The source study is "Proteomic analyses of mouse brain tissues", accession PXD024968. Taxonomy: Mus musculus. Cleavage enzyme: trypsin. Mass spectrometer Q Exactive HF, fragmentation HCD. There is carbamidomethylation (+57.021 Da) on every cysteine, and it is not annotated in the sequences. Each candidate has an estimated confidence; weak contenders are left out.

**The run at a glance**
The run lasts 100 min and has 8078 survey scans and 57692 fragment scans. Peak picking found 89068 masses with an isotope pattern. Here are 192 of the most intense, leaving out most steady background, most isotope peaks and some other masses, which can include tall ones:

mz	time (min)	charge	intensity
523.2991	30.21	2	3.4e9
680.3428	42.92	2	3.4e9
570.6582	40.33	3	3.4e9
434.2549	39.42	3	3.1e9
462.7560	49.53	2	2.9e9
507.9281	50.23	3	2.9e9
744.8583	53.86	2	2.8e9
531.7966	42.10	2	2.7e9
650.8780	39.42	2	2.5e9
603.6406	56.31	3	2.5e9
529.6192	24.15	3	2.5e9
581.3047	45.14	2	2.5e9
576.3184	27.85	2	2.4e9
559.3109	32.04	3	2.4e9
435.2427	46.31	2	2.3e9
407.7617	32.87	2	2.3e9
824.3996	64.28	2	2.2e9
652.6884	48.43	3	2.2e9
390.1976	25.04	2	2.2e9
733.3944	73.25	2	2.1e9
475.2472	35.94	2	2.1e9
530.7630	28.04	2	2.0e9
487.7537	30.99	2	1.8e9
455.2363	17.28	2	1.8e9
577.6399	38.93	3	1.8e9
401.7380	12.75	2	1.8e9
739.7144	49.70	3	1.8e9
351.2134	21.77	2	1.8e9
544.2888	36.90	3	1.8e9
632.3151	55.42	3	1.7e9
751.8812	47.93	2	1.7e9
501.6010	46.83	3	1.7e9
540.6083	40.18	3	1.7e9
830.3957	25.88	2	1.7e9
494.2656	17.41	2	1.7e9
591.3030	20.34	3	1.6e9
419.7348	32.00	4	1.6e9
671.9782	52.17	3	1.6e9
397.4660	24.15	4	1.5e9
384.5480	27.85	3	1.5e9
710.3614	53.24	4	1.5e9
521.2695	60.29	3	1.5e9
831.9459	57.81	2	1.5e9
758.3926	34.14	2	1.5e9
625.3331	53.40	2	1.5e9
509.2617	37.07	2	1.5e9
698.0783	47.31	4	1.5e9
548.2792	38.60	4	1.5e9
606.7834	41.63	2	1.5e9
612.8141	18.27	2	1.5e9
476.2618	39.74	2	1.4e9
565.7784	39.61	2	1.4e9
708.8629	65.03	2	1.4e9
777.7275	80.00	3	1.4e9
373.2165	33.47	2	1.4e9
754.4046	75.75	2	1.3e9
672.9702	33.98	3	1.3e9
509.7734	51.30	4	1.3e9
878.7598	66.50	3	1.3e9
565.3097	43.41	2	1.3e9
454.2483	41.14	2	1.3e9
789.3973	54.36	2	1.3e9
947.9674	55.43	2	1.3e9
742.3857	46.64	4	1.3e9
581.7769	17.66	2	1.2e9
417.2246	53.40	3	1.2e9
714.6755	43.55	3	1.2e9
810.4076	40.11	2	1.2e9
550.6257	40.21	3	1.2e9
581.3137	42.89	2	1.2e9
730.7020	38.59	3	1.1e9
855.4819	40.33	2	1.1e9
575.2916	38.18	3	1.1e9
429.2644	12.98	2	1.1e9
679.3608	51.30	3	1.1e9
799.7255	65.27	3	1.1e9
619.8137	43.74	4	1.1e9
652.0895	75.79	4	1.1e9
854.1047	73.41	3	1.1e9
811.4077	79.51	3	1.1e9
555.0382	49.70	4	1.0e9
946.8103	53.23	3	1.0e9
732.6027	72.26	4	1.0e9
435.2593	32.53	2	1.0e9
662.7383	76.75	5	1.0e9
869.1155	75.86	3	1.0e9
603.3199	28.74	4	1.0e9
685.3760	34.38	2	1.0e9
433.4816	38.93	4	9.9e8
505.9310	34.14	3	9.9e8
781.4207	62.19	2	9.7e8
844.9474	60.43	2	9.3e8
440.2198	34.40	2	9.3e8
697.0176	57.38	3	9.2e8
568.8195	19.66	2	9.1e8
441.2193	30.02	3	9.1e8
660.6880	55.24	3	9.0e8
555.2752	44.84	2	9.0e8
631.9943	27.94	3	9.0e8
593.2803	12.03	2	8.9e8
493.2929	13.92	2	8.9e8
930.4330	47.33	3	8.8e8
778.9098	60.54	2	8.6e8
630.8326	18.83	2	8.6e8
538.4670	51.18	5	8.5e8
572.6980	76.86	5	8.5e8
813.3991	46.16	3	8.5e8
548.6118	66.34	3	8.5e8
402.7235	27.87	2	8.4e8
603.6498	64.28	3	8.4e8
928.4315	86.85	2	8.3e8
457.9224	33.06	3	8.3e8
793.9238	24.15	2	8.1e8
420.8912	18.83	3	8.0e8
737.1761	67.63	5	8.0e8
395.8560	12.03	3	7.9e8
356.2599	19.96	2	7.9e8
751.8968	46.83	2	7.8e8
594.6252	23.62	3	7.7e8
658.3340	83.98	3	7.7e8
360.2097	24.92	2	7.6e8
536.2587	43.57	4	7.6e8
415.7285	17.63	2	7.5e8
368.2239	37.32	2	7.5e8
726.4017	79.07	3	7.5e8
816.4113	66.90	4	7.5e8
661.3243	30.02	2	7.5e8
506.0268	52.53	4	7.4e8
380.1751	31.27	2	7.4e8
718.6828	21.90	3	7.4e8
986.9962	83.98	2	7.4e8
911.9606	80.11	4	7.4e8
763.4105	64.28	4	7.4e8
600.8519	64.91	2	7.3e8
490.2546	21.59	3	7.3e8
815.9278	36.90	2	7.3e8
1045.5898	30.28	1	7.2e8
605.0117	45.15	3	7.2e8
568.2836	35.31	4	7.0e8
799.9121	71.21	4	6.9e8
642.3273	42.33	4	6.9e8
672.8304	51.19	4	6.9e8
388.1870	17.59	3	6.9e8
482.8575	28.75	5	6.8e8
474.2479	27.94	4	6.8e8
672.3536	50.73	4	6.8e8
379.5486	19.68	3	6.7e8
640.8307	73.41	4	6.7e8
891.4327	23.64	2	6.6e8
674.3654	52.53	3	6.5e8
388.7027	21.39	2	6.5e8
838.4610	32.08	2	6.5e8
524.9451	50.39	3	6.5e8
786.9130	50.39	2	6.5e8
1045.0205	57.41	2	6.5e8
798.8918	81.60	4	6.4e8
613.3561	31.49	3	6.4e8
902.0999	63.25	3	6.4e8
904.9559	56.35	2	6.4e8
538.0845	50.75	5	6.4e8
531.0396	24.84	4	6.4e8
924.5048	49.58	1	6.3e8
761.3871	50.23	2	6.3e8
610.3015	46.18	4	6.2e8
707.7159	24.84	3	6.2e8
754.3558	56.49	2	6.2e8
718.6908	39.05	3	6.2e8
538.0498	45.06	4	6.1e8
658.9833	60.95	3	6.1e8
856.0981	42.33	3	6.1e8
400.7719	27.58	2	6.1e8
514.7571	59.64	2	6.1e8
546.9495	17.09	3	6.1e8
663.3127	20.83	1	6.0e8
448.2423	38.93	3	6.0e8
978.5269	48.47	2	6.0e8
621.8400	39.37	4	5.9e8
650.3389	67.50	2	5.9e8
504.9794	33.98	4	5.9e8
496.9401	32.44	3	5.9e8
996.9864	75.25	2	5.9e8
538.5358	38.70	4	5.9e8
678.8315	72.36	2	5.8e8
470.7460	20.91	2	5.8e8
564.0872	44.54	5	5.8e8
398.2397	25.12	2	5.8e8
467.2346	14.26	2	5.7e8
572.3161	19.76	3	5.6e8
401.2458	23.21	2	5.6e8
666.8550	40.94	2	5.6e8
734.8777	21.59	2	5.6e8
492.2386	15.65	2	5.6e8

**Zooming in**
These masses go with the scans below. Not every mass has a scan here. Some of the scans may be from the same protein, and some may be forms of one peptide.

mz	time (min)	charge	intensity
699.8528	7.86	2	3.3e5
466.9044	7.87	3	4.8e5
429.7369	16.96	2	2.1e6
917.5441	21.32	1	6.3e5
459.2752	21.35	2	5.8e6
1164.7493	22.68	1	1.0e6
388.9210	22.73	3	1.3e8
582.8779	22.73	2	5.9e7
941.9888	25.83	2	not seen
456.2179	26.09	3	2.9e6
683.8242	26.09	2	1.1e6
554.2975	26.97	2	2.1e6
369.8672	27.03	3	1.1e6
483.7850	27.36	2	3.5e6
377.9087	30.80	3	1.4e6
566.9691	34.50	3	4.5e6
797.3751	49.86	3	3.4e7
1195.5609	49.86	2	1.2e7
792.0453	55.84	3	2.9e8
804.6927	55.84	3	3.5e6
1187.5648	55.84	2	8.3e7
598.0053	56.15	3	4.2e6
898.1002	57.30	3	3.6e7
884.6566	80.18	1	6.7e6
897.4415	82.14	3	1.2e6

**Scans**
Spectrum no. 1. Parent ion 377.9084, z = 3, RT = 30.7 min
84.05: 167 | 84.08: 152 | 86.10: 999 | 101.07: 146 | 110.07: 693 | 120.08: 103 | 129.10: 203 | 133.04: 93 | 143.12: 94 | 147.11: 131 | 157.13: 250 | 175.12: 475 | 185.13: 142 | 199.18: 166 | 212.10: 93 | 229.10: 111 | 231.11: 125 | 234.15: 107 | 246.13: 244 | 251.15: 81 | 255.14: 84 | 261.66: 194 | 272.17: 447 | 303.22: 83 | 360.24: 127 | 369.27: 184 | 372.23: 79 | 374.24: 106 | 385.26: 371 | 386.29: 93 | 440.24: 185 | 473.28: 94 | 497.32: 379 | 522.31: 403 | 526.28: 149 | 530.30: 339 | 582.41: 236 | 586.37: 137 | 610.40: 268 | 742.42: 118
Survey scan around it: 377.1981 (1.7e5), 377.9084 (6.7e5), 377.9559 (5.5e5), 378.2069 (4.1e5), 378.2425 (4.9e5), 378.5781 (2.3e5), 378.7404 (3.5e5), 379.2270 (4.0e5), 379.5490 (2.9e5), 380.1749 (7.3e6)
Interpretation: RLVQIHIPR (0.99)
From: Alpha-1-antitrypsin 1-2 (Serpina1b, P22599)
Identified fragments: imm. Q-NH3 at 84.05, imm. L/I at 86.10, imm. Q at 101.07, imm. H at 110.07, y1 at 175.12, int IH at 251.15, y2-NH3 at 255.14, y4 2+ at 261.66, y2 at 272.17, parent-NH3 3+ at 372.23, b6 2+ at 374.24, y3 at 385.26, b4 at 497.32, y4 at 522.31, a5 at 582.41, b5 at 610.40

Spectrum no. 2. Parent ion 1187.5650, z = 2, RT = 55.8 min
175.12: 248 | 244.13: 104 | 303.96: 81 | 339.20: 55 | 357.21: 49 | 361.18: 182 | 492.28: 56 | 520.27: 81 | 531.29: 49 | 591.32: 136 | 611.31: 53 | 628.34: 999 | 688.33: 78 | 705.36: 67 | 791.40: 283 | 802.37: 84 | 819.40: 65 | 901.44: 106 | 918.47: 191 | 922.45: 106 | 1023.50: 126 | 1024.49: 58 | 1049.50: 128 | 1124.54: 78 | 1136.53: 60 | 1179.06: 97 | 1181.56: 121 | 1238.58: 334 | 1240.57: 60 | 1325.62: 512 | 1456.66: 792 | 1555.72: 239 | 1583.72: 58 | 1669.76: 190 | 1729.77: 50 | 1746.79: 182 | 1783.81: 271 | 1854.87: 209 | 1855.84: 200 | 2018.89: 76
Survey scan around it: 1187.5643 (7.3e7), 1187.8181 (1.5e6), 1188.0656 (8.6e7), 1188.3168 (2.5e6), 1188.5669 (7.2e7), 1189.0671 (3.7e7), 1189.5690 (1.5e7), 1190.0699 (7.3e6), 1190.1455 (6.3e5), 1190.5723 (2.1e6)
Interpretation: KDLYANNVMSGGTTMYPGIADR (0.99)
From: Actin, alpha skeletal muscle (Acta1, P68134)
Identified fragments: y1 at 175.12, b2 at 244.13, b3-H2O at 339.20, b3 at 357.21, y3 at 361.18, a4 at 492.28, b4 at 520.27, y5 at 531.29, b5 at 591.32, y6-NH3 at 611.31, y6 at 628.34, b6-NH3 at 688.33, b6 at 705.36, y7 at 791.40, b7-NH3 at 802.37, b7 at 819.40, b8-NH3 at 901.44, b8 at 918.47, y8 at 922.45, y9 at 1023.50, b9 at 1049.50, y10 at 1124.54, b10 at 1136.53, parent-NH3 2+ at 1179.06, y11 at 1181.56, y12 at 1238.58, y13 at 1325.62, y14 at 1456.66, y15 at 1555.72, b15 at 1583.72, y16 at 1669.76, b16-NH3 at 1729.77, b16 at 1746.79, y17 at 1783.81, y18 at 1854.87

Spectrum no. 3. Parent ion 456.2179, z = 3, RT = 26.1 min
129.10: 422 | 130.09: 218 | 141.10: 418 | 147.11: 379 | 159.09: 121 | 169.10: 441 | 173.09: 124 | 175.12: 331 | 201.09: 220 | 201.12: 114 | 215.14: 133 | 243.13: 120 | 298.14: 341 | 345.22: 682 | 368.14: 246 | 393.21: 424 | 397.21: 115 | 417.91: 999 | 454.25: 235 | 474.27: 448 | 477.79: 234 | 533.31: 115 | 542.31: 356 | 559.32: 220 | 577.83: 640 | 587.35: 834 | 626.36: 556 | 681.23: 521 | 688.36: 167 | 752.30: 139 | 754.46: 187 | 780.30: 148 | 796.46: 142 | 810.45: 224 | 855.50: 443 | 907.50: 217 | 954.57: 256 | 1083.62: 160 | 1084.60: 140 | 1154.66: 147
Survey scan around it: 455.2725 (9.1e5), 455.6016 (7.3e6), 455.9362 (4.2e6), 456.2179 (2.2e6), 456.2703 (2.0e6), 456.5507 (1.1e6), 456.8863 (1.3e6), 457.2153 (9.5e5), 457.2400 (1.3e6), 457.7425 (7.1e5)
Interpretation: EPEPEPEVPDTK (0.90)
From: Small ribosomal subunit protein uS5m (Mrps5, Q99N87)
Identified fragments: y1-H2O at 129.10, y1-NH3 at 130.09, y1 at 147.11, y3-H2O 2+ at 173.09, y7 2+ at 393.21, y5 at 559.32, y6 at 688.36

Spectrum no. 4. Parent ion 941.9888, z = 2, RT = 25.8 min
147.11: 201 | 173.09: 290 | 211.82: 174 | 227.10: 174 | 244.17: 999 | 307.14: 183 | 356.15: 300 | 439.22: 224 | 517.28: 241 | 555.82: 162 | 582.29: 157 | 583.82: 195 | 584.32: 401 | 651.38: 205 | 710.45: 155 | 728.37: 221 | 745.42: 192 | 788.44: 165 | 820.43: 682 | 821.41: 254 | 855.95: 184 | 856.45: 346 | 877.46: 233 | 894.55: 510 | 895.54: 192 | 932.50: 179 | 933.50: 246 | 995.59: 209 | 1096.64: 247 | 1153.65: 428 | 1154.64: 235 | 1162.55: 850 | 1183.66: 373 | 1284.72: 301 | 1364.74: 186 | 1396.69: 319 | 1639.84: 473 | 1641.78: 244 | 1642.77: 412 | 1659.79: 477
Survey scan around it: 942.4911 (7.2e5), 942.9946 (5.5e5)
Interpretation: TAAPEETSTTPSPQKIPK (0.99)
From: Nascent polypeptide-associated complex subunit alpha, muscle-specific form (Naca, P70670)
Identified fragments: y1 at 147.11, b2 at 173.09, y2 at 244.17, int PEE at 356.15, y11-NH3 2+ at 583.82, int PSPQKI at 651.38, y6 at 710.45, b16 2+ at 820.43, y16 2+ at 855.95, y16 2+ M+1 at 856.45, y8 at 894.55, y9 at 995.59, y10 at 1096.64, y11 at 1183.66, y12 at 1284.72, b16 at 1639.84

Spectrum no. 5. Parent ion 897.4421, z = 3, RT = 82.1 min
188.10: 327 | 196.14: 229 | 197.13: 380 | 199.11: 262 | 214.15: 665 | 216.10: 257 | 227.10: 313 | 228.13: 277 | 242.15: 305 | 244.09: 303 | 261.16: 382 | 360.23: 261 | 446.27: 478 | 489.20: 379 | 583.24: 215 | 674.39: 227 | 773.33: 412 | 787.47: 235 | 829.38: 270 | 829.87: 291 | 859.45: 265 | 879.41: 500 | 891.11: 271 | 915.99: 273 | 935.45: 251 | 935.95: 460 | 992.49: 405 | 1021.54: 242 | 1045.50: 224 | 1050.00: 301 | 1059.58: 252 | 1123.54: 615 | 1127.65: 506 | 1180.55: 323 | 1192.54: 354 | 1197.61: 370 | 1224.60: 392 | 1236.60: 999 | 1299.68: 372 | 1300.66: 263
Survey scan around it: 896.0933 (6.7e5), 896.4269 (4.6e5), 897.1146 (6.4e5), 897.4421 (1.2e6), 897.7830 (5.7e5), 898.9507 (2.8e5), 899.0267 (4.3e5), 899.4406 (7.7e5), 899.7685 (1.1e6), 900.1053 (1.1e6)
Interpretation: QIAGDDMEICADELKN[Deamidated]VLNTVVNK (0.80)
From: Calpain-3 (Capn3, Q64691), if the peptide is right
Identified fragments: a2 at 214.15, b2 at 242.15, int AGD at 244.09, y2 at 261.16, y3 at 360.23, int DMEI at 489.20, b6-NH3 at 583.24, y6 at 674.39, y7 at 787.47, y15 2+ at 859.45, y16 2+ at 915.99, y21-H2O 2+ at 1180.55

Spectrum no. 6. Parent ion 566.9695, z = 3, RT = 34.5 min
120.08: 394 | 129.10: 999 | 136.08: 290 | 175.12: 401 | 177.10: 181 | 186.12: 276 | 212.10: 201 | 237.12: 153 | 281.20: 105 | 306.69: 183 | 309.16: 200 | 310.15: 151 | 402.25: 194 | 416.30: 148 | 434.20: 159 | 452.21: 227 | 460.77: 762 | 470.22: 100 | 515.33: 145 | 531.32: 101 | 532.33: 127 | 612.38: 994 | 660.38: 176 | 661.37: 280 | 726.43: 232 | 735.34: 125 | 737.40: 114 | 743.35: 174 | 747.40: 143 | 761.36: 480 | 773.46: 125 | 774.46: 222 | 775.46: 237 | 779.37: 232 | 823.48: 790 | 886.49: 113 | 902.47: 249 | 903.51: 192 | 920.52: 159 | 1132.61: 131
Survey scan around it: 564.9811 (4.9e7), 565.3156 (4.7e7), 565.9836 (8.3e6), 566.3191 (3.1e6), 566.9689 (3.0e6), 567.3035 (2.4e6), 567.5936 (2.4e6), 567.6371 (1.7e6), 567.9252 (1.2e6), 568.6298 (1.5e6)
Interpretation: ATHPPSSTPPNPLLNR (0.99)
From: Voltage-dependent L-type calcium channel subunit beta-1 (Cacnb1, Q8R3Z5)
Identified fragments: y1 at 175.12, int PN at 212.10, y5 2+ at 306.69, int PPN at 309.16, b3 at 310.15, y3 at 402.25, y8 2+ at 460.77, int PPSST at 470.22, y4 at 515.33, y5 at 612.38, y6 at 726.43, b8-H2O at 761.36, b8 at 779.37, y7 at 823.48, y8-NH3 at 903.51, y8 at 920.52

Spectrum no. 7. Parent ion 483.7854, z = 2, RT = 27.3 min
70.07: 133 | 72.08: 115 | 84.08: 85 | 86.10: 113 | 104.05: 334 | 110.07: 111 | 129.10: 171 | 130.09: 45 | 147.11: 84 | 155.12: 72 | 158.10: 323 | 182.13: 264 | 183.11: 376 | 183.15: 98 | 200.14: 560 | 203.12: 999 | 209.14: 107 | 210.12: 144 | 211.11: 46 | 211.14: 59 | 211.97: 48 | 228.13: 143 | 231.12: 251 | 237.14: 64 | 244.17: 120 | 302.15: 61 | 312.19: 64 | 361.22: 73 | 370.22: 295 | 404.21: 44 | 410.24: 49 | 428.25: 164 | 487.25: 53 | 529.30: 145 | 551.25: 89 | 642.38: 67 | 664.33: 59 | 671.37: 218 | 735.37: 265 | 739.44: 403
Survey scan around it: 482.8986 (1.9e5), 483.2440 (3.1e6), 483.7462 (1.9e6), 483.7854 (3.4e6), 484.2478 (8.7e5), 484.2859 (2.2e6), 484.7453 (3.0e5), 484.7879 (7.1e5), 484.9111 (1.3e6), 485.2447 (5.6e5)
Interpretation: QVPLTPSPK (0.99)
From: Nascent polypeptide-associated complex subunit alpha, muscle-specific form (Naca, P70670)
Identified fragments: imm. P at 70.07, imm. V at 72.08, imm. K-NH3 at 84.08, imm. L/I at 86.10, y1-H2O at 129.10, y1-NH3 at 130.09, y1 at 147.11, a2 at 200.14, b2-H2O at 210.12, b2-NH3 at 211.11, b2 at 228.13, y2 at 244.17, int PLT at 312.19, y7-H2O 2+ at 361.22, y7 2+ at 370.22, y4-H2O at 410.24, y4 at 428.25, y5 at 529.30, y6 at 642.38, y7 at 739.44
Likely co-fragmented peptide: MVALM[Oxidation]QEK (2+), giving b2 at 231.12, b3 at 302.15, y3 at 404.21, y4 at 551.25, y5 at 664.33, y6 at 735.37

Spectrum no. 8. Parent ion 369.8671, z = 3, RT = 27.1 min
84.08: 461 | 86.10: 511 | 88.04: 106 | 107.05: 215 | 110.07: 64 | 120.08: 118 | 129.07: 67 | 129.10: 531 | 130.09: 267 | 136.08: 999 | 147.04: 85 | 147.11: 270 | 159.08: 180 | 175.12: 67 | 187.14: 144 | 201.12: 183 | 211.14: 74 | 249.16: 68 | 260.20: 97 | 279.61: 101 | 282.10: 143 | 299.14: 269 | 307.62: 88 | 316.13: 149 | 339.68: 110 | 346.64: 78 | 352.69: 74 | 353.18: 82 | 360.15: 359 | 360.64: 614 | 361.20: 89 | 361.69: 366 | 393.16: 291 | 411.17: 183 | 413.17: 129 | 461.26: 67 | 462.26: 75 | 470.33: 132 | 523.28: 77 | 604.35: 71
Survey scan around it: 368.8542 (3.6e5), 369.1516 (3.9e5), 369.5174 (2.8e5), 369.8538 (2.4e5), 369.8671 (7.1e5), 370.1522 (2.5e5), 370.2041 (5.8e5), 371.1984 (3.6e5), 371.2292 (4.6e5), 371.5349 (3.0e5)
Interpretation: DACYKPIIK (0.99)
From: Carnosine N-methyltransferase (Carnmt1, Q80UY1)
Identified fragments: imm. K-NH3 at 84.08, imm. L/I at 86.10, a1 at 88.04, y1-H2O at 129.10, y1-NH3 at 130.09, imm. Y at 136.08, y1 at 147.11, a2 at 159.08, y3 2+ at 187.14, y2 at 260.20, y7 2+ at 461.26, y4 at 470.33

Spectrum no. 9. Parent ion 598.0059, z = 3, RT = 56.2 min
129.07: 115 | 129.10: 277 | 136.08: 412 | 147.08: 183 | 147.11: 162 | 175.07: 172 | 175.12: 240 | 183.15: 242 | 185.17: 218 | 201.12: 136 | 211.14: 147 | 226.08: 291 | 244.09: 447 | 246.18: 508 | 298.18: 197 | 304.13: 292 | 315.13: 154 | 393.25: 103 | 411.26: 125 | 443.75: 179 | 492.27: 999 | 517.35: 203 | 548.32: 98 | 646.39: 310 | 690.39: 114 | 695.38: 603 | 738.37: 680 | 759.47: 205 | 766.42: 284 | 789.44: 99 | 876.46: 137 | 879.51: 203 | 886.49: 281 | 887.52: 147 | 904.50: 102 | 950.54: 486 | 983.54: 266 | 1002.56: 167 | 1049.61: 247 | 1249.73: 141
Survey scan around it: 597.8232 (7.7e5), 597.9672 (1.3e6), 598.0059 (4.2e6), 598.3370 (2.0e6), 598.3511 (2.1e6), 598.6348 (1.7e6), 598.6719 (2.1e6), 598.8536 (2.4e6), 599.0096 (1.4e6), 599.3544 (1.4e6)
Interpretation: SSSAPLSLVALAPHSVQK (0.90)
From: Nascent polypeptide-associated complex subunit alpha, muscle-specific form (Naca, P70670)
Identified fragments: y1-H2O at 129.10, a2 at 147.08, y1 at 147.11, b2 at 175.07, b3-H2O at 244.09, int PLS at 298.18, b4-H2O at 315.13, int PLSL at 411.26, y6 at 695.38, y7 at 766.42, y8 at 879.51, y9 at 950.54, y10 at 1049.61, y12 at 1249.73

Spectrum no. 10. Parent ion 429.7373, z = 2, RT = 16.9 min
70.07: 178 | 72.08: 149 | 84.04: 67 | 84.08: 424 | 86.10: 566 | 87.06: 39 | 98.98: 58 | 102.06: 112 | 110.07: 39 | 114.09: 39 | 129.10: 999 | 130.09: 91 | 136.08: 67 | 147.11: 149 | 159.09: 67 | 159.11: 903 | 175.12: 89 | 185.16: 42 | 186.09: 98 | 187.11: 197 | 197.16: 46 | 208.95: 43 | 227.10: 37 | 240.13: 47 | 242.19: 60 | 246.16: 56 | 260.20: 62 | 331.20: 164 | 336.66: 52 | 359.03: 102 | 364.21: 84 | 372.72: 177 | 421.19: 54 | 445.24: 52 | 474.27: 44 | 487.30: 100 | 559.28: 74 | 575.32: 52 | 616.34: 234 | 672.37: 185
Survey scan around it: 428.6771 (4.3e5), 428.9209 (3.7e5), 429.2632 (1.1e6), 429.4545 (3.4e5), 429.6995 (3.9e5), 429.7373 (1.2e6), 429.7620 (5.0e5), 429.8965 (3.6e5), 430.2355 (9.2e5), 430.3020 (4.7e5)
Interpretation: SVLNNPSK (0.99)
From: Voltage-dependent L-type calcium channel subunit beta-1 (Cacnb1, Q8R3Z5) (or a close relative)
Identified fragments: imm. P at 70.07, imm. V at 72.08, imm. K-NH3 at 84.08, imm. L/I at 86.10, imm. N at 87.06, y1-H2O at 129.10, y1-NH3 at 130.09, y1 at 147.11, a2 at 159.11, b2 at 187.11, y3 at 331.20, y4 at 445.24, y5 at 559.28, y6 at 672.37

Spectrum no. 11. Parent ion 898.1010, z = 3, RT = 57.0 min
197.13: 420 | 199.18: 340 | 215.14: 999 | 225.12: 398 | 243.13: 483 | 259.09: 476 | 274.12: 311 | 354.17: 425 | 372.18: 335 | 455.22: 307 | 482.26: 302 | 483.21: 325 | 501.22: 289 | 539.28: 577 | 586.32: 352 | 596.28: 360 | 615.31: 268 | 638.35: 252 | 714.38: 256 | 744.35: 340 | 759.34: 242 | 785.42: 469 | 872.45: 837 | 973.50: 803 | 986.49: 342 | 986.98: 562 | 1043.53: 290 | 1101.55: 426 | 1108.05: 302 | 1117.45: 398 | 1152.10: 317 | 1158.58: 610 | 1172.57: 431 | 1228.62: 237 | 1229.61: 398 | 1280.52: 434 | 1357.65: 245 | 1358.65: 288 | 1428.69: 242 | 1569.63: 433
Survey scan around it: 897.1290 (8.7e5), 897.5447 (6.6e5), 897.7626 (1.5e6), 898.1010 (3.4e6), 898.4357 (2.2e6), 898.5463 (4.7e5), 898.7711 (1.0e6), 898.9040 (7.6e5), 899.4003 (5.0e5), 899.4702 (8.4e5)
Interpretation: none found

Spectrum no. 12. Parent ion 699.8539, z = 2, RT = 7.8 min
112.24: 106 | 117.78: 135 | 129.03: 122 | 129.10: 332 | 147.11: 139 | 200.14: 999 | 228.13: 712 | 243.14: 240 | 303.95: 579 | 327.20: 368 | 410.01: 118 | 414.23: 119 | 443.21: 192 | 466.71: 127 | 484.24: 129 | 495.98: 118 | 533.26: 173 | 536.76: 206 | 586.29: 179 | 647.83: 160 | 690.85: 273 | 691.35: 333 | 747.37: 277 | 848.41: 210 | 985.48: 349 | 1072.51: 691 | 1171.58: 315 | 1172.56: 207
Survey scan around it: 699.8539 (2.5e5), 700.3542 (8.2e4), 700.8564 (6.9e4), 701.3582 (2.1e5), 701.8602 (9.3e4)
Interpretation: NLVSHTHSSTSTK (0.99)
From: Perilipin-4 (Plin4, O88492)
Identified fragments: y1-H2O at 129.10, y1 at 147.11, a2 at 200.14, b2 at 228.13, b3 at 327.20, b4 at 414.23, y9-H2O 2+ at 484.24, y10 2+ at 536.76, y11 2+ at 586.29, parent-H2O 2+ at 690.85, parent-NH3 2+ at 691.35, y7 at 747.37, y8 at 848.41, y9 at 985.48, y10 at 1072.51, y11 at 1171.58

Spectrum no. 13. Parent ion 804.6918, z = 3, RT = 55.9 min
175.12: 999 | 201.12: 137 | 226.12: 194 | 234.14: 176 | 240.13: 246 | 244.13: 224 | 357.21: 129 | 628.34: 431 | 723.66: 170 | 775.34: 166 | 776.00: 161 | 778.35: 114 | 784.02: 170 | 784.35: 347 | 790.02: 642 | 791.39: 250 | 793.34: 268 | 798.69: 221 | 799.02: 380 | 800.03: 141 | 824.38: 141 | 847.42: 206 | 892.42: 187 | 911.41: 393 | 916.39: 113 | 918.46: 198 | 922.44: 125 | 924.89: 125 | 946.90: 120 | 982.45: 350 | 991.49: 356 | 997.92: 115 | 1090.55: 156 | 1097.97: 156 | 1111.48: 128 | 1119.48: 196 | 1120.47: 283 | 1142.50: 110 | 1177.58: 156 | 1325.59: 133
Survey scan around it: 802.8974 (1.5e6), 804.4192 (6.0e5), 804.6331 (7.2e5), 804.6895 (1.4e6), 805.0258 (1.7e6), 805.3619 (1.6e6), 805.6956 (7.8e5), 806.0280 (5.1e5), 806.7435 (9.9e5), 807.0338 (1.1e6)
Interpretation: none found

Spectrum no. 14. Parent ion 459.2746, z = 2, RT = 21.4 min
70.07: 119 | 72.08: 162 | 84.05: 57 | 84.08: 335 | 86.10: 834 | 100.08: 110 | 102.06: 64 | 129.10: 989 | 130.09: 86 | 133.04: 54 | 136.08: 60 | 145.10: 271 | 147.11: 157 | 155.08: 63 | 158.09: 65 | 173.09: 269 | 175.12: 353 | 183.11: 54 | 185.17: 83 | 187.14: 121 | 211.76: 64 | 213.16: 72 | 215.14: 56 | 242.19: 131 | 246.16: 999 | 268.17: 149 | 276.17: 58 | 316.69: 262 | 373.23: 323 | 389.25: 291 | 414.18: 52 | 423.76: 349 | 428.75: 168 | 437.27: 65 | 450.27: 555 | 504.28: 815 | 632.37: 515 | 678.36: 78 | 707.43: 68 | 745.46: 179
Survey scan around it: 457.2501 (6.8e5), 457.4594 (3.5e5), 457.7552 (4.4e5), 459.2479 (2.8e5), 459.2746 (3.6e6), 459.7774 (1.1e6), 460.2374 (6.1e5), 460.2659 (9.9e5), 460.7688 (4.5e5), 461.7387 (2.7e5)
Interpretation: TALDKTLR (0.90)
From: Olfactory receptor 8A1 (Or8a1, Q60893)
Identified fragments: imm. K-NH3 at 84.08, imm. L/I at 86.10, a2 at 145.10, b2-H2O at 155.08, y1-NH3 at 158.09, b2 at 173.09, y1 at 175.12, int TL-CO at 187.14, int TL at 215.14, b3-H2O at 268.17, y5 2+ at 316.69, y6 2+ at 373.23, y3 at 389.25, parent-H2O 2+ at 450.27, y5 at 632.37, y6 at 745.46

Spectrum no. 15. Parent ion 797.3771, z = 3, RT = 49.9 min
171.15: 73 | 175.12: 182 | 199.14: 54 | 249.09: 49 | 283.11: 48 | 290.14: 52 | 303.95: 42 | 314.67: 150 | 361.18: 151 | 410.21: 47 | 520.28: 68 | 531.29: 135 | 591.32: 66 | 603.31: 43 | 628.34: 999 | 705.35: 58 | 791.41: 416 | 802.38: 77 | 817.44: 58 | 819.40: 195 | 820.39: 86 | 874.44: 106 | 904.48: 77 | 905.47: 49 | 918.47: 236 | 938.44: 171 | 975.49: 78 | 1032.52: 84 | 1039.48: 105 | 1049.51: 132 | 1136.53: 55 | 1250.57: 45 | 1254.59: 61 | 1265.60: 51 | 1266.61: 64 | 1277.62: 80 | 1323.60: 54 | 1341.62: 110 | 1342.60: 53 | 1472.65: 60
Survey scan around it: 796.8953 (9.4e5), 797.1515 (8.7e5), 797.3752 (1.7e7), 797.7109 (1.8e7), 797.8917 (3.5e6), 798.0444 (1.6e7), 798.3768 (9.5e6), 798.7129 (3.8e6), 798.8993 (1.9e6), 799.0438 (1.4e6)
Compared with scan 2, the neutral mass is about 15.99 Da heavier. Recurring here: that scan's b8, b9, b10, y1, y3, y5, y6 and y7. Moved by the same mass: that scan's y8 to 938.44, y9 to 1039.48, y12 to 1254.59, y13 to 1341.62, y14 to 1472.65.
Interpretation: KDLYANNVMSGGTTM[Oxidation]YPGIADR (0.99)
From: Actin, alpha skeletal muscle (Acta1, P68134)
Identified fragments: y1 at 175.12, int TM[Oxidation] at 249.09, y2 at 290.14, y6 2+ at 314.67, y3 at 361.18, b7 2+ at 410.21, b4 at 520.28, y5 at 531.29, b5 at 591.32, y6 at 628.34, b6 at 705.35, y7 at 791.41, b7-NH3 at 802.38, b7 at 819.40, y8-CH4SO at 874.44, b8 at 918.47, y8 at 938.44, y9-CH4SO at 975.49, y9 at 1039.48, b9 at 1049.51, b10 at 1136.53, b12 at 1250.57, y12 at 1254.59, y13-CH4SO at 1277.62, y13-H2O at 1323.60, y13 at 1341.62, y14 at 1472.65

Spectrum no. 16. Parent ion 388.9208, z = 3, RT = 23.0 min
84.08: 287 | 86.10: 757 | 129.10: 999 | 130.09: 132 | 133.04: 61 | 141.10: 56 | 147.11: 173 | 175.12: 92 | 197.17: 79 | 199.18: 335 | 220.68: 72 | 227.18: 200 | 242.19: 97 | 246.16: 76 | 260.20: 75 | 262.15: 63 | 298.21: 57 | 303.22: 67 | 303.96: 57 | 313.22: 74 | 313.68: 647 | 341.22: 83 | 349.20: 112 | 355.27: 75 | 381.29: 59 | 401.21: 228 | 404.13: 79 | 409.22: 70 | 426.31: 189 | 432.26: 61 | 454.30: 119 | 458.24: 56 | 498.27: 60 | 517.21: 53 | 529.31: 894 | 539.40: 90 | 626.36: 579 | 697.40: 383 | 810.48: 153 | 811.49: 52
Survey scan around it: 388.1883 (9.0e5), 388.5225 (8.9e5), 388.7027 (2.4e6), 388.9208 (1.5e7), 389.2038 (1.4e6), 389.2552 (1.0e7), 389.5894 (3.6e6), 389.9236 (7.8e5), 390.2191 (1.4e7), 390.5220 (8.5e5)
Interpretation: IKIIAPPERK (0.99)
From: Actin, alpha skeletal muscle (Acta1, P68134) (or a close relative)
Identified fragments: imm. K-NH3 at 84.08, imm. L/I at 86.10, y1-H2O at 129.10, y1-NH3 at 130.09, y1 at 147.11, int II-CO at 199.18, int II at 227.18, b2 at 242.19, int IIA at 298.21, y2 at 303.22, y5 2+ at 313.68, y6 2+ at 349.20, b3 at 355.27, int KIIA at 426.31, y3 at 432.26, y4 at 529.31, b5 at 539.40, y5 at 626.36, y6 at 697.40, y7 at 810.48

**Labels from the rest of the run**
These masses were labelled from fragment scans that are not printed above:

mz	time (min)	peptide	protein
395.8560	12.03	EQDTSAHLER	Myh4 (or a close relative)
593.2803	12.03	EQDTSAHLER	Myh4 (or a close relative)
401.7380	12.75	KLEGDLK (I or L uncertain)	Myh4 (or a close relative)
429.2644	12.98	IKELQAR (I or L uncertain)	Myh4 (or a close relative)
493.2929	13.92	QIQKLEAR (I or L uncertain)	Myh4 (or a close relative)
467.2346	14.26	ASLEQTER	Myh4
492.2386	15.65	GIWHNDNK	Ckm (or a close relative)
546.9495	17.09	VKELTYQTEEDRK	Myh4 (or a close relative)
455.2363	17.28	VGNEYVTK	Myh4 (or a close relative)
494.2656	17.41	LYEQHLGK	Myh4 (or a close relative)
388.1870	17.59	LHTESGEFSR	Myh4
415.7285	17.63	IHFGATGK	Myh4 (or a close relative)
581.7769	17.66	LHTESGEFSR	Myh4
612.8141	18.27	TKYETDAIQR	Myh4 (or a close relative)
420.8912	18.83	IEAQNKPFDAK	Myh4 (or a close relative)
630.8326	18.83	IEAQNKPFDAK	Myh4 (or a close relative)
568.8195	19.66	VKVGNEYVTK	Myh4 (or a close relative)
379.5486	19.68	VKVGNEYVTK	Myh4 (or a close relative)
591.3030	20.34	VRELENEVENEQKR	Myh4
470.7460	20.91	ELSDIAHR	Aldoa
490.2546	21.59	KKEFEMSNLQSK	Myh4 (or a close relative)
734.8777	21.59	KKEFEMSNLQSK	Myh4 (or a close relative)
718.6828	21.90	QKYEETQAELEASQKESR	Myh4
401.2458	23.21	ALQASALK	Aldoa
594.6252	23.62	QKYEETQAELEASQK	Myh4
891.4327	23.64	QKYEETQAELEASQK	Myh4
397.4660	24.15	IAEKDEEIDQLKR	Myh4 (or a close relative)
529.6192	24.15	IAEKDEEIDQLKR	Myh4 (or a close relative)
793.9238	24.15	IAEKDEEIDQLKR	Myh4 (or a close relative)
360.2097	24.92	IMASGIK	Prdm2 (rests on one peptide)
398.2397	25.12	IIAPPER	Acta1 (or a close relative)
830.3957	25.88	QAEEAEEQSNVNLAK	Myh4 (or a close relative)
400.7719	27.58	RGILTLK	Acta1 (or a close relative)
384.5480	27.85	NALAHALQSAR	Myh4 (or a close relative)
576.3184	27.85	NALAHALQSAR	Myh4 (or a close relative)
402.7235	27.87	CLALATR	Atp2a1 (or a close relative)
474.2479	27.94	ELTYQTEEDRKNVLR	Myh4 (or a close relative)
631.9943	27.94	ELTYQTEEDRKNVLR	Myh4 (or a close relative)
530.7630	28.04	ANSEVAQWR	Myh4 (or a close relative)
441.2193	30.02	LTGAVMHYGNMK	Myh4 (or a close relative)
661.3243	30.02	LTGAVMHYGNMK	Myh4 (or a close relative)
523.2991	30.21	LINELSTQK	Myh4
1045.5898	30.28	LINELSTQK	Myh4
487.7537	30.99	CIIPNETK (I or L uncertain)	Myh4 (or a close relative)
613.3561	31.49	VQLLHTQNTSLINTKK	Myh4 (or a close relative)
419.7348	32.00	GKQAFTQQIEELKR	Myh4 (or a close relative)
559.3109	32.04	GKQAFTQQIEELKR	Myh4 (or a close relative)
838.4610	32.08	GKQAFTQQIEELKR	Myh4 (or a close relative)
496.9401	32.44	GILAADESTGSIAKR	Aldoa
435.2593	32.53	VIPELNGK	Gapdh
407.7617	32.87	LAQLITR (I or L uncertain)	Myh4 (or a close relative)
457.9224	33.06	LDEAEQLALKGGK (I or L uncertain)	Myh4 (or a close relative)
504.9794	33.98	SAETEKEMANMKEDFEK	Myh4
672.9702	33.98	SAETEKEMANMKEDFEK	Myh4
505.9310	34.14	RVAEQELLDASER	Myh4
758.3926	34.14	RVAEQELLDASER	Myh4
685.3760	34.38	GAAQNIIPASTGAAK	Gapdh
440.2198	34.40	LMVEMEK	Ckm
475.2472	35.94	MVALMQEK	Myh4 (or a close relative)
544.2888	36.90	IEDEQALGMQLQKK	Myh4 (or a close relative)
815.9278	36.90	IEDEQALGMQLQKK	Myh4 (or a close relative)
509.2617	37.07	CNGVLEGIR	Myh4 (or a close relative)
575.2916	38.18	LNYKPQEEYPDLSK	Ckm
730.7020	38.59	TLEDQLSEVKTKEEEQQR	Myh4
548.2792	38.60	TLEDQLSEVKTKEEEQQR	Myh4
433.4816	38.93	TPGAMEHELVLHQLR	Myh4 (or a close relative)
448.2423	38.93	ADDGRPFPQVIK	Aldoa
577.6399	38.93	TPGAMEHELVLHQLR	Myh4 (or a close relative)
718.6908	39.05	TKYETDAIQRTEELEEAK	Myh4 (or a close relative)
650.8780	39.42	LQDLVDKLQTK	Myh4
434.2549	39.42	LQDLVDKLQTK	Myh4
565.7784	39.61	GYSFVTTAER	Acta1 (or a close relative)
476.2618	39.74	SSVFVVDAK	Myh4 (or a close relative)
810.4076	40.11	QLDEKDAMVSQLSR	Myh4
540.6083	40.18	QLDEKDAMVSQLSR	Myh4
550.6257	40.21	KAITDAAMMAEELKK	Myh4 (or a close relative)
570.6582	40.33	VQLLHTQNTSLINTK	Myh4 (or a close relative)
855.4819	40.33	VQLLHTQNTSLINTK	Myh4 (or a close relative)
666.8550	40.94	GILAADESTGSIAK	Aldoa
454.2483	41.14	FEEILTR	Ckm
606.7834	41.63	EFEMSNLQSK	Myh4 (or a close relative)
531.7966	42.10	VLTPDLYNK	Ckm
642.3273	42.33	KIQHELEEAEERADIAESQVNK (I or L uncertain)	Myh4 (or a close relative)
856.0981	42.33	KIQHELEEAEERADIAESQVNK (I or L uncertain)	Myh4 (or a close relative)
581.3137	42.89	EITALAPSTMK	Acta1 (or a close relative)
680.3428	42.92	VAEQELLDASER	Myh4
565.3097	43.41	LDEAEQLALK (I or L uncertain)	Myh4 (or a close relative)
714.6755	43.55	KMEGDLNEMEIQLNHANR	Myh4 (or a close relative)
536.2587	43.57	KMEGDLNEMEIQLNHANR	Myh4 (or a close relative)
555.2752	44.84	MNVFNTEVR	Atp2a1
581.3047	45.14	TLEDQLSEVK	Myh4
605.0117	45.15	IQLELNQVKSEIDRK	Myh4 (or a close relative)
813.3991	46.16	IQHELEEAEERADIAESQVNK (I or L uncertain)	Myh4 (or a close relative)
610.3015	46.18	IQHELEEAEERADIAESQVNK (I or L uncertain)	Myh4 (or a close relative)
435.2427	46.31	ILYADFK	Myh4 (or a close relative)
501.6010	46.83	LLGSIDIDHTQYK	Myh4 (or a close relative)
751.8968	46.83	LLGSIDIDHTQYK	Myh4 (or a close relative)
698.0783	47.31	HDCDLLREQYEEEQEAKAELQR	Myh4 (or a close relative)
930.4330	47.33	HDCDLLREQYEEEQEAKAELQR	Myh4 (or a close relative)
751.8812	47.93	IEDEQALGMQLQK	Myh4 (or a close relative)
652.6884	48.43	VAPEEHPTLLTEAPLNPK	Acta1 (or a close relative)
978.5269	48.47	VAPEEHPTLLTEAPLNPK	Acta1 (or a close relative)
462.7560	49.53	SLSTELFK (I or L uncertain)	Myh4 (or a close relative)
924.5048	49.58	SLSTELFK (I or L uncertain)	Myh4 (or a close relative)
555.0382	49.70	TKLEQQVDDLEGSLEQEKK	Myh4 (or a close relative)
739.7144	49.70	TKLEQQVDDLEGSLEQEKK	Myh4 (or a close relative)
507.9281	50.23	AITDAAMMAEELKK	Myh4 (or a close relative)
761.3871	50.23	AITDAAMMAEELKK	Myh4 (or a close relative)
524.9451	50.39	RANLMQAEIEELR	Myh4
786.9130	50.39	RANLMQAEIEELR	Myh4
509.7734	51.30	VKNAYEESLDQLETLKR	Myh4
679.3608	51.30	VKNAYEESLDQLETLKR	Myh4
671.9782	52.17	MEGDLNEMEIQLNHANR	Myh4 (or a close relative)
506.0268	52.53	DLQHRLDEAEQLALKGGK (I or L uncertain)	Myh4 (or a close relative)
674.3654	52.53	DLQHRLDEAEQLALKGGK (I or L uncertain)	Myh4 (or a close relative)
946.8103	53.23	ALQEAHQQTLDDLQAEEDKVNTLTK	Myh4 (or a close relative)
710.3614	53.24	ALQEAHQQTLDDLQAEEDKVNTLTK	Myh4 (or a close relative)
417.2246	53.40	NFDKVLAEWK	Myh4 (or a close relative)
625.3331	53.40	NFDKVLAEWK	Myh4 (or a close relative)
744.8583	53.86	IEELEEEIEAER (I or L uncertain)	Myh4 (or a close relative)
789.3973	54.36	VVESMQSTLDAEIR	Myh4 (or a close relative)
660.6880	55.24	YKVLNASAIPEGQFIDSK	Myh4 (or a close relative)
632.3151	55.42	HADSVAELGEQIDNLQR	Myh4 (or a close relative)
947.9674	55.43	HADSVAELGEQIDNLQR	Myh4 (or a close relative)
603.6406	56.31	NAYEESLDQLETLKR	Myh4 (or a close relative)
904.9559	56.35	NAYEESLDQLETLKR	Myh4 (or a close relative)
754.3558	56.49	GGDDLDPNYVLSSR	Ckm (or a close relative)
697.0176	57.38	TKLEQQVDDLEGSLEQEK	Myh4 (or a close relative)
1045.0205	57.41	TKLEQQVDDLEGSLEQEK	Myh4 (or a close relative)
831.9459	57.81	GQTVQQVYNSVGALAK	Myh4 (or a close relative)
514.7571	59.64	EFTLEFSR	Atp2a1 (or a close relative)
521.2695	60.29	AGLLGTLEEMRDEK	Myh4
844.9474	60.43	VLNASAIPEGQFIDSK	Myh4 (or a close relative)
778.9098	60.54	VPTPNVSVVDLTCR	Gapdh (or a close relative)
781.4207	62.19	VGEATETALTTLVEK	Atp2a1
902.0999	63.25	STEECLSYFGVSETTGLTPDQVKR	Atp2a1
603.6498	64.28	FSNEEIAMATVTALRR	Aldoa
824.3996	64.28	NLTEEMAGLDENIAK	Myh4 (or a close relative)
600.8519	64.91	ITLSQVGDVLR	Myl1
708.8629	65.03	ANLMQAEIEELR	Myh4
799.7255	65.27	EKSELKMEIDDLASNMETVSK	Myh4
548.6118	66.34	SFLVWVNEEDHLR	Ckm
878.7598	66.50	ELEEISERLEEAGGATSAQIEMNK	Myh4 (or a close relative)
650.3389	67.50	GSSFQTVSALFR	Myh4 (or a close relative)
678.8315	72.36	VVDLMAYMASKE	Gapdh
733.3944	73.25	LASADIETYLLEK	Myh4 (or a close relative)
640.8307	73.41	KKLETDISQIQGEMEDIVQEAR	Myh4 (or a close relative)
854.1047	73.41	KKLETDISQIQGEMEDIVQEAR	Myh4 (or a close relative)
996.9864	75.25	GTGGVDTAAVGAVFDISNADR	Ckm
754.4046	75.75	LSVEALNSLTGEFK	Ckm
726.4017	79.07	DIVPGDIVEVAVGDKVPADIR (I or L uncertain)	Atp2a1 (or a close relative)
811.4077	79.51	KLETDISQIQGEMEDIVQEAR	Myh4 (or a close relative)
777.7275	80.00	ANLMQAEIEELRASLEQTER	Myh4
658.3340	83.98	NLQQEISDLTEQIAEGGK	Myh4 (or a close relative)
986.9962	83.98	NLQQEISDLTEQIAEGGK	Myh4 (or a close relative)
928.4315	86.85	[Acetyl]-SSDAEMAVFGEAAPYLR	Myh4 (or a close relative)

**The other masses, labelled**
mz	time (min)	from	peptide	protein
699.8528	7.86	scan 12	NLVSHTHSSTSTK	Plin4
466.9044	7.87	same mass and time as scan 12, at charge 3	NLVSHTHSSTSTK	Plin4
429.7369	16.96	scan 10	SVLNNPSK	Cacnb1 (or a close relative)
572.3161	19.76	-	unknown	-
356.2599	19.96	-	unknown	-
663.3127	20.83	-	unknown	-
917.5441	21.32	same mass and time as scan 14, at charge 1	TALDKTLR	Or8a1
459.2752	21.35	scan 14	TALDKTLR	Or8a1
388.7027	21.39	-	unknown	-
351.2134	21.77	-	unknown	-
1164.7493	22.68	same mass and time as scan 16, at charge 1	IKIIAPPERK	Acta1 (or a close relative)
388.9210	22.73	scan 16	IKIIAPPERK	Acta1 (or a close relative)
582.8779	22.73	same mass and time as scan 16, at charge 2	IKIIAPPERK	Acta1 (or a close relative)
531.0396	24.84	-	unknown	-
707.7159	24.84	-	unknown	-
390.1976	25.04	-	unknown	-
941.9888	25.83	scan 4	TAAPEETSTTPSPQKIPK	Naca
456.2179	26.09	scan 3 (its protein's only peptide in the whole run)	EPEPEPEVPDTK	Mrps5 (rests on one peptide)
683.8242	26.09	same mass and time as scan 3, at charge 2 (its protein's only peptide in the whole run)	EPEPEPEVPDTK	Mrps5 (rests on one peptide)
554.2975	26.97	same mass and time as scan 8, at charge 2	DACYKPIIK	Carnmt1
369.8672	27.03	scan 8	DACYKPIIK	Carnmt1
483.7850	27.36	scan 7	QVPLTPSPK	Naca
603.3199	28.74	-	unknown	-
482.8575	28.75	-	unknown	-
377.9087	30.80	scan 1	RLVQIHIPR	Serpina1b
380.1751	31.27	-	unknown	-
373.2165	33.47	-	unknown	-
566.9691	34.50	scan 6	ATHPPSSTPPNPLLNR	Cacnb1
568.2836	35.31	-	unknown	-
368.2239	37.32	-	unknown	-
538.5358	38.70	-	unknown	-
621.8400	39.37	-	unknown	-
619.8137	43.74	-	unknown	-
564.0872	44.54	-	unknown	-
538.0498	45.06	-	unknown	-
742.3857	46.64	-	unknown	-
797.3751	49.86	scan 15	KDLYANNVMSGGTTM[Oxidation]YPGIADR	Acta1
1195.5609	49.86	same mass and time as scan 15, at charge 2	KDLYANNVMSGGTTM[Oxidation]YPGIADR	Acta1
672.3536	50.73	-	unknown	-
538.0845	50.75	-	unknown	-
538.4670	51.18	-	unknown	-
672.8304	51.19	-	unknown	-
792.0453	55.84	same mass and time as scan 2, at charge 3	KDLYANNVMSGGTTMYPGIADR	Acta1
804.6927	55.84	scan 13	unknown	-
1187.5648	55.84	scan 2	KDLYANNVMSGGTTMYPGIADR	Acta1
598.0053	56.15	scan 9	SSSAPLSLVALAPHSVQK	Naca
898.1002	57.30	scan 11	unknown	-
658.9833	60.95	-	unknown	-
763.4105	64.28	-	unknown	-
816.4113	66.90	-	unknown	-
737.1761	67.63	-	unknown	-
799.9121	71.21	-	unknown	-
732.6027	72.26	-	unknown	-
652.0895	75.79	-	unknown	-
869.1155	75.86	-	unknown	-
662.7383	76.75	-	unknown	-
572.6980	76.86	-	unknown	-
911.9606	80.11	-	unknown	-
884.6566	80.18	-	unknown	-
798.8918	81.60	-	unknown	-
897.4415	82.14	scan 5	QIAGDDMEICADELKN[Deamidated]VLNTVVNK (uncertain)	Capn3, if the peptide is right

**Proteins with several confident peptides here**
- Scans 2, 15 and 16: 2 peptides of Actin, alpha skeletal muscle (Acta1, P68134). These scans cover residues 293-314 and 329-338 of its 377 residues. 1 of the peptides could also come from a close relative.
- Scans 4, 7 and 9: 3 peptides of Nascent polypeptide-associated complex subunit alpha, muscle-specific form (Naca, P70670). These scans cover residues 128-145, 1292-1309 and 1472-1480 of its 2187 residues.
- Scans 6 and 10: 2 peptides of Voltage-dependent L-type calcium channel subunit beta-1 (Cacnb1, Q8R3Z5). These scans cover residues 279-286 and 411-426 of its 597 residues. 1 of the peptides could also come from a close relative.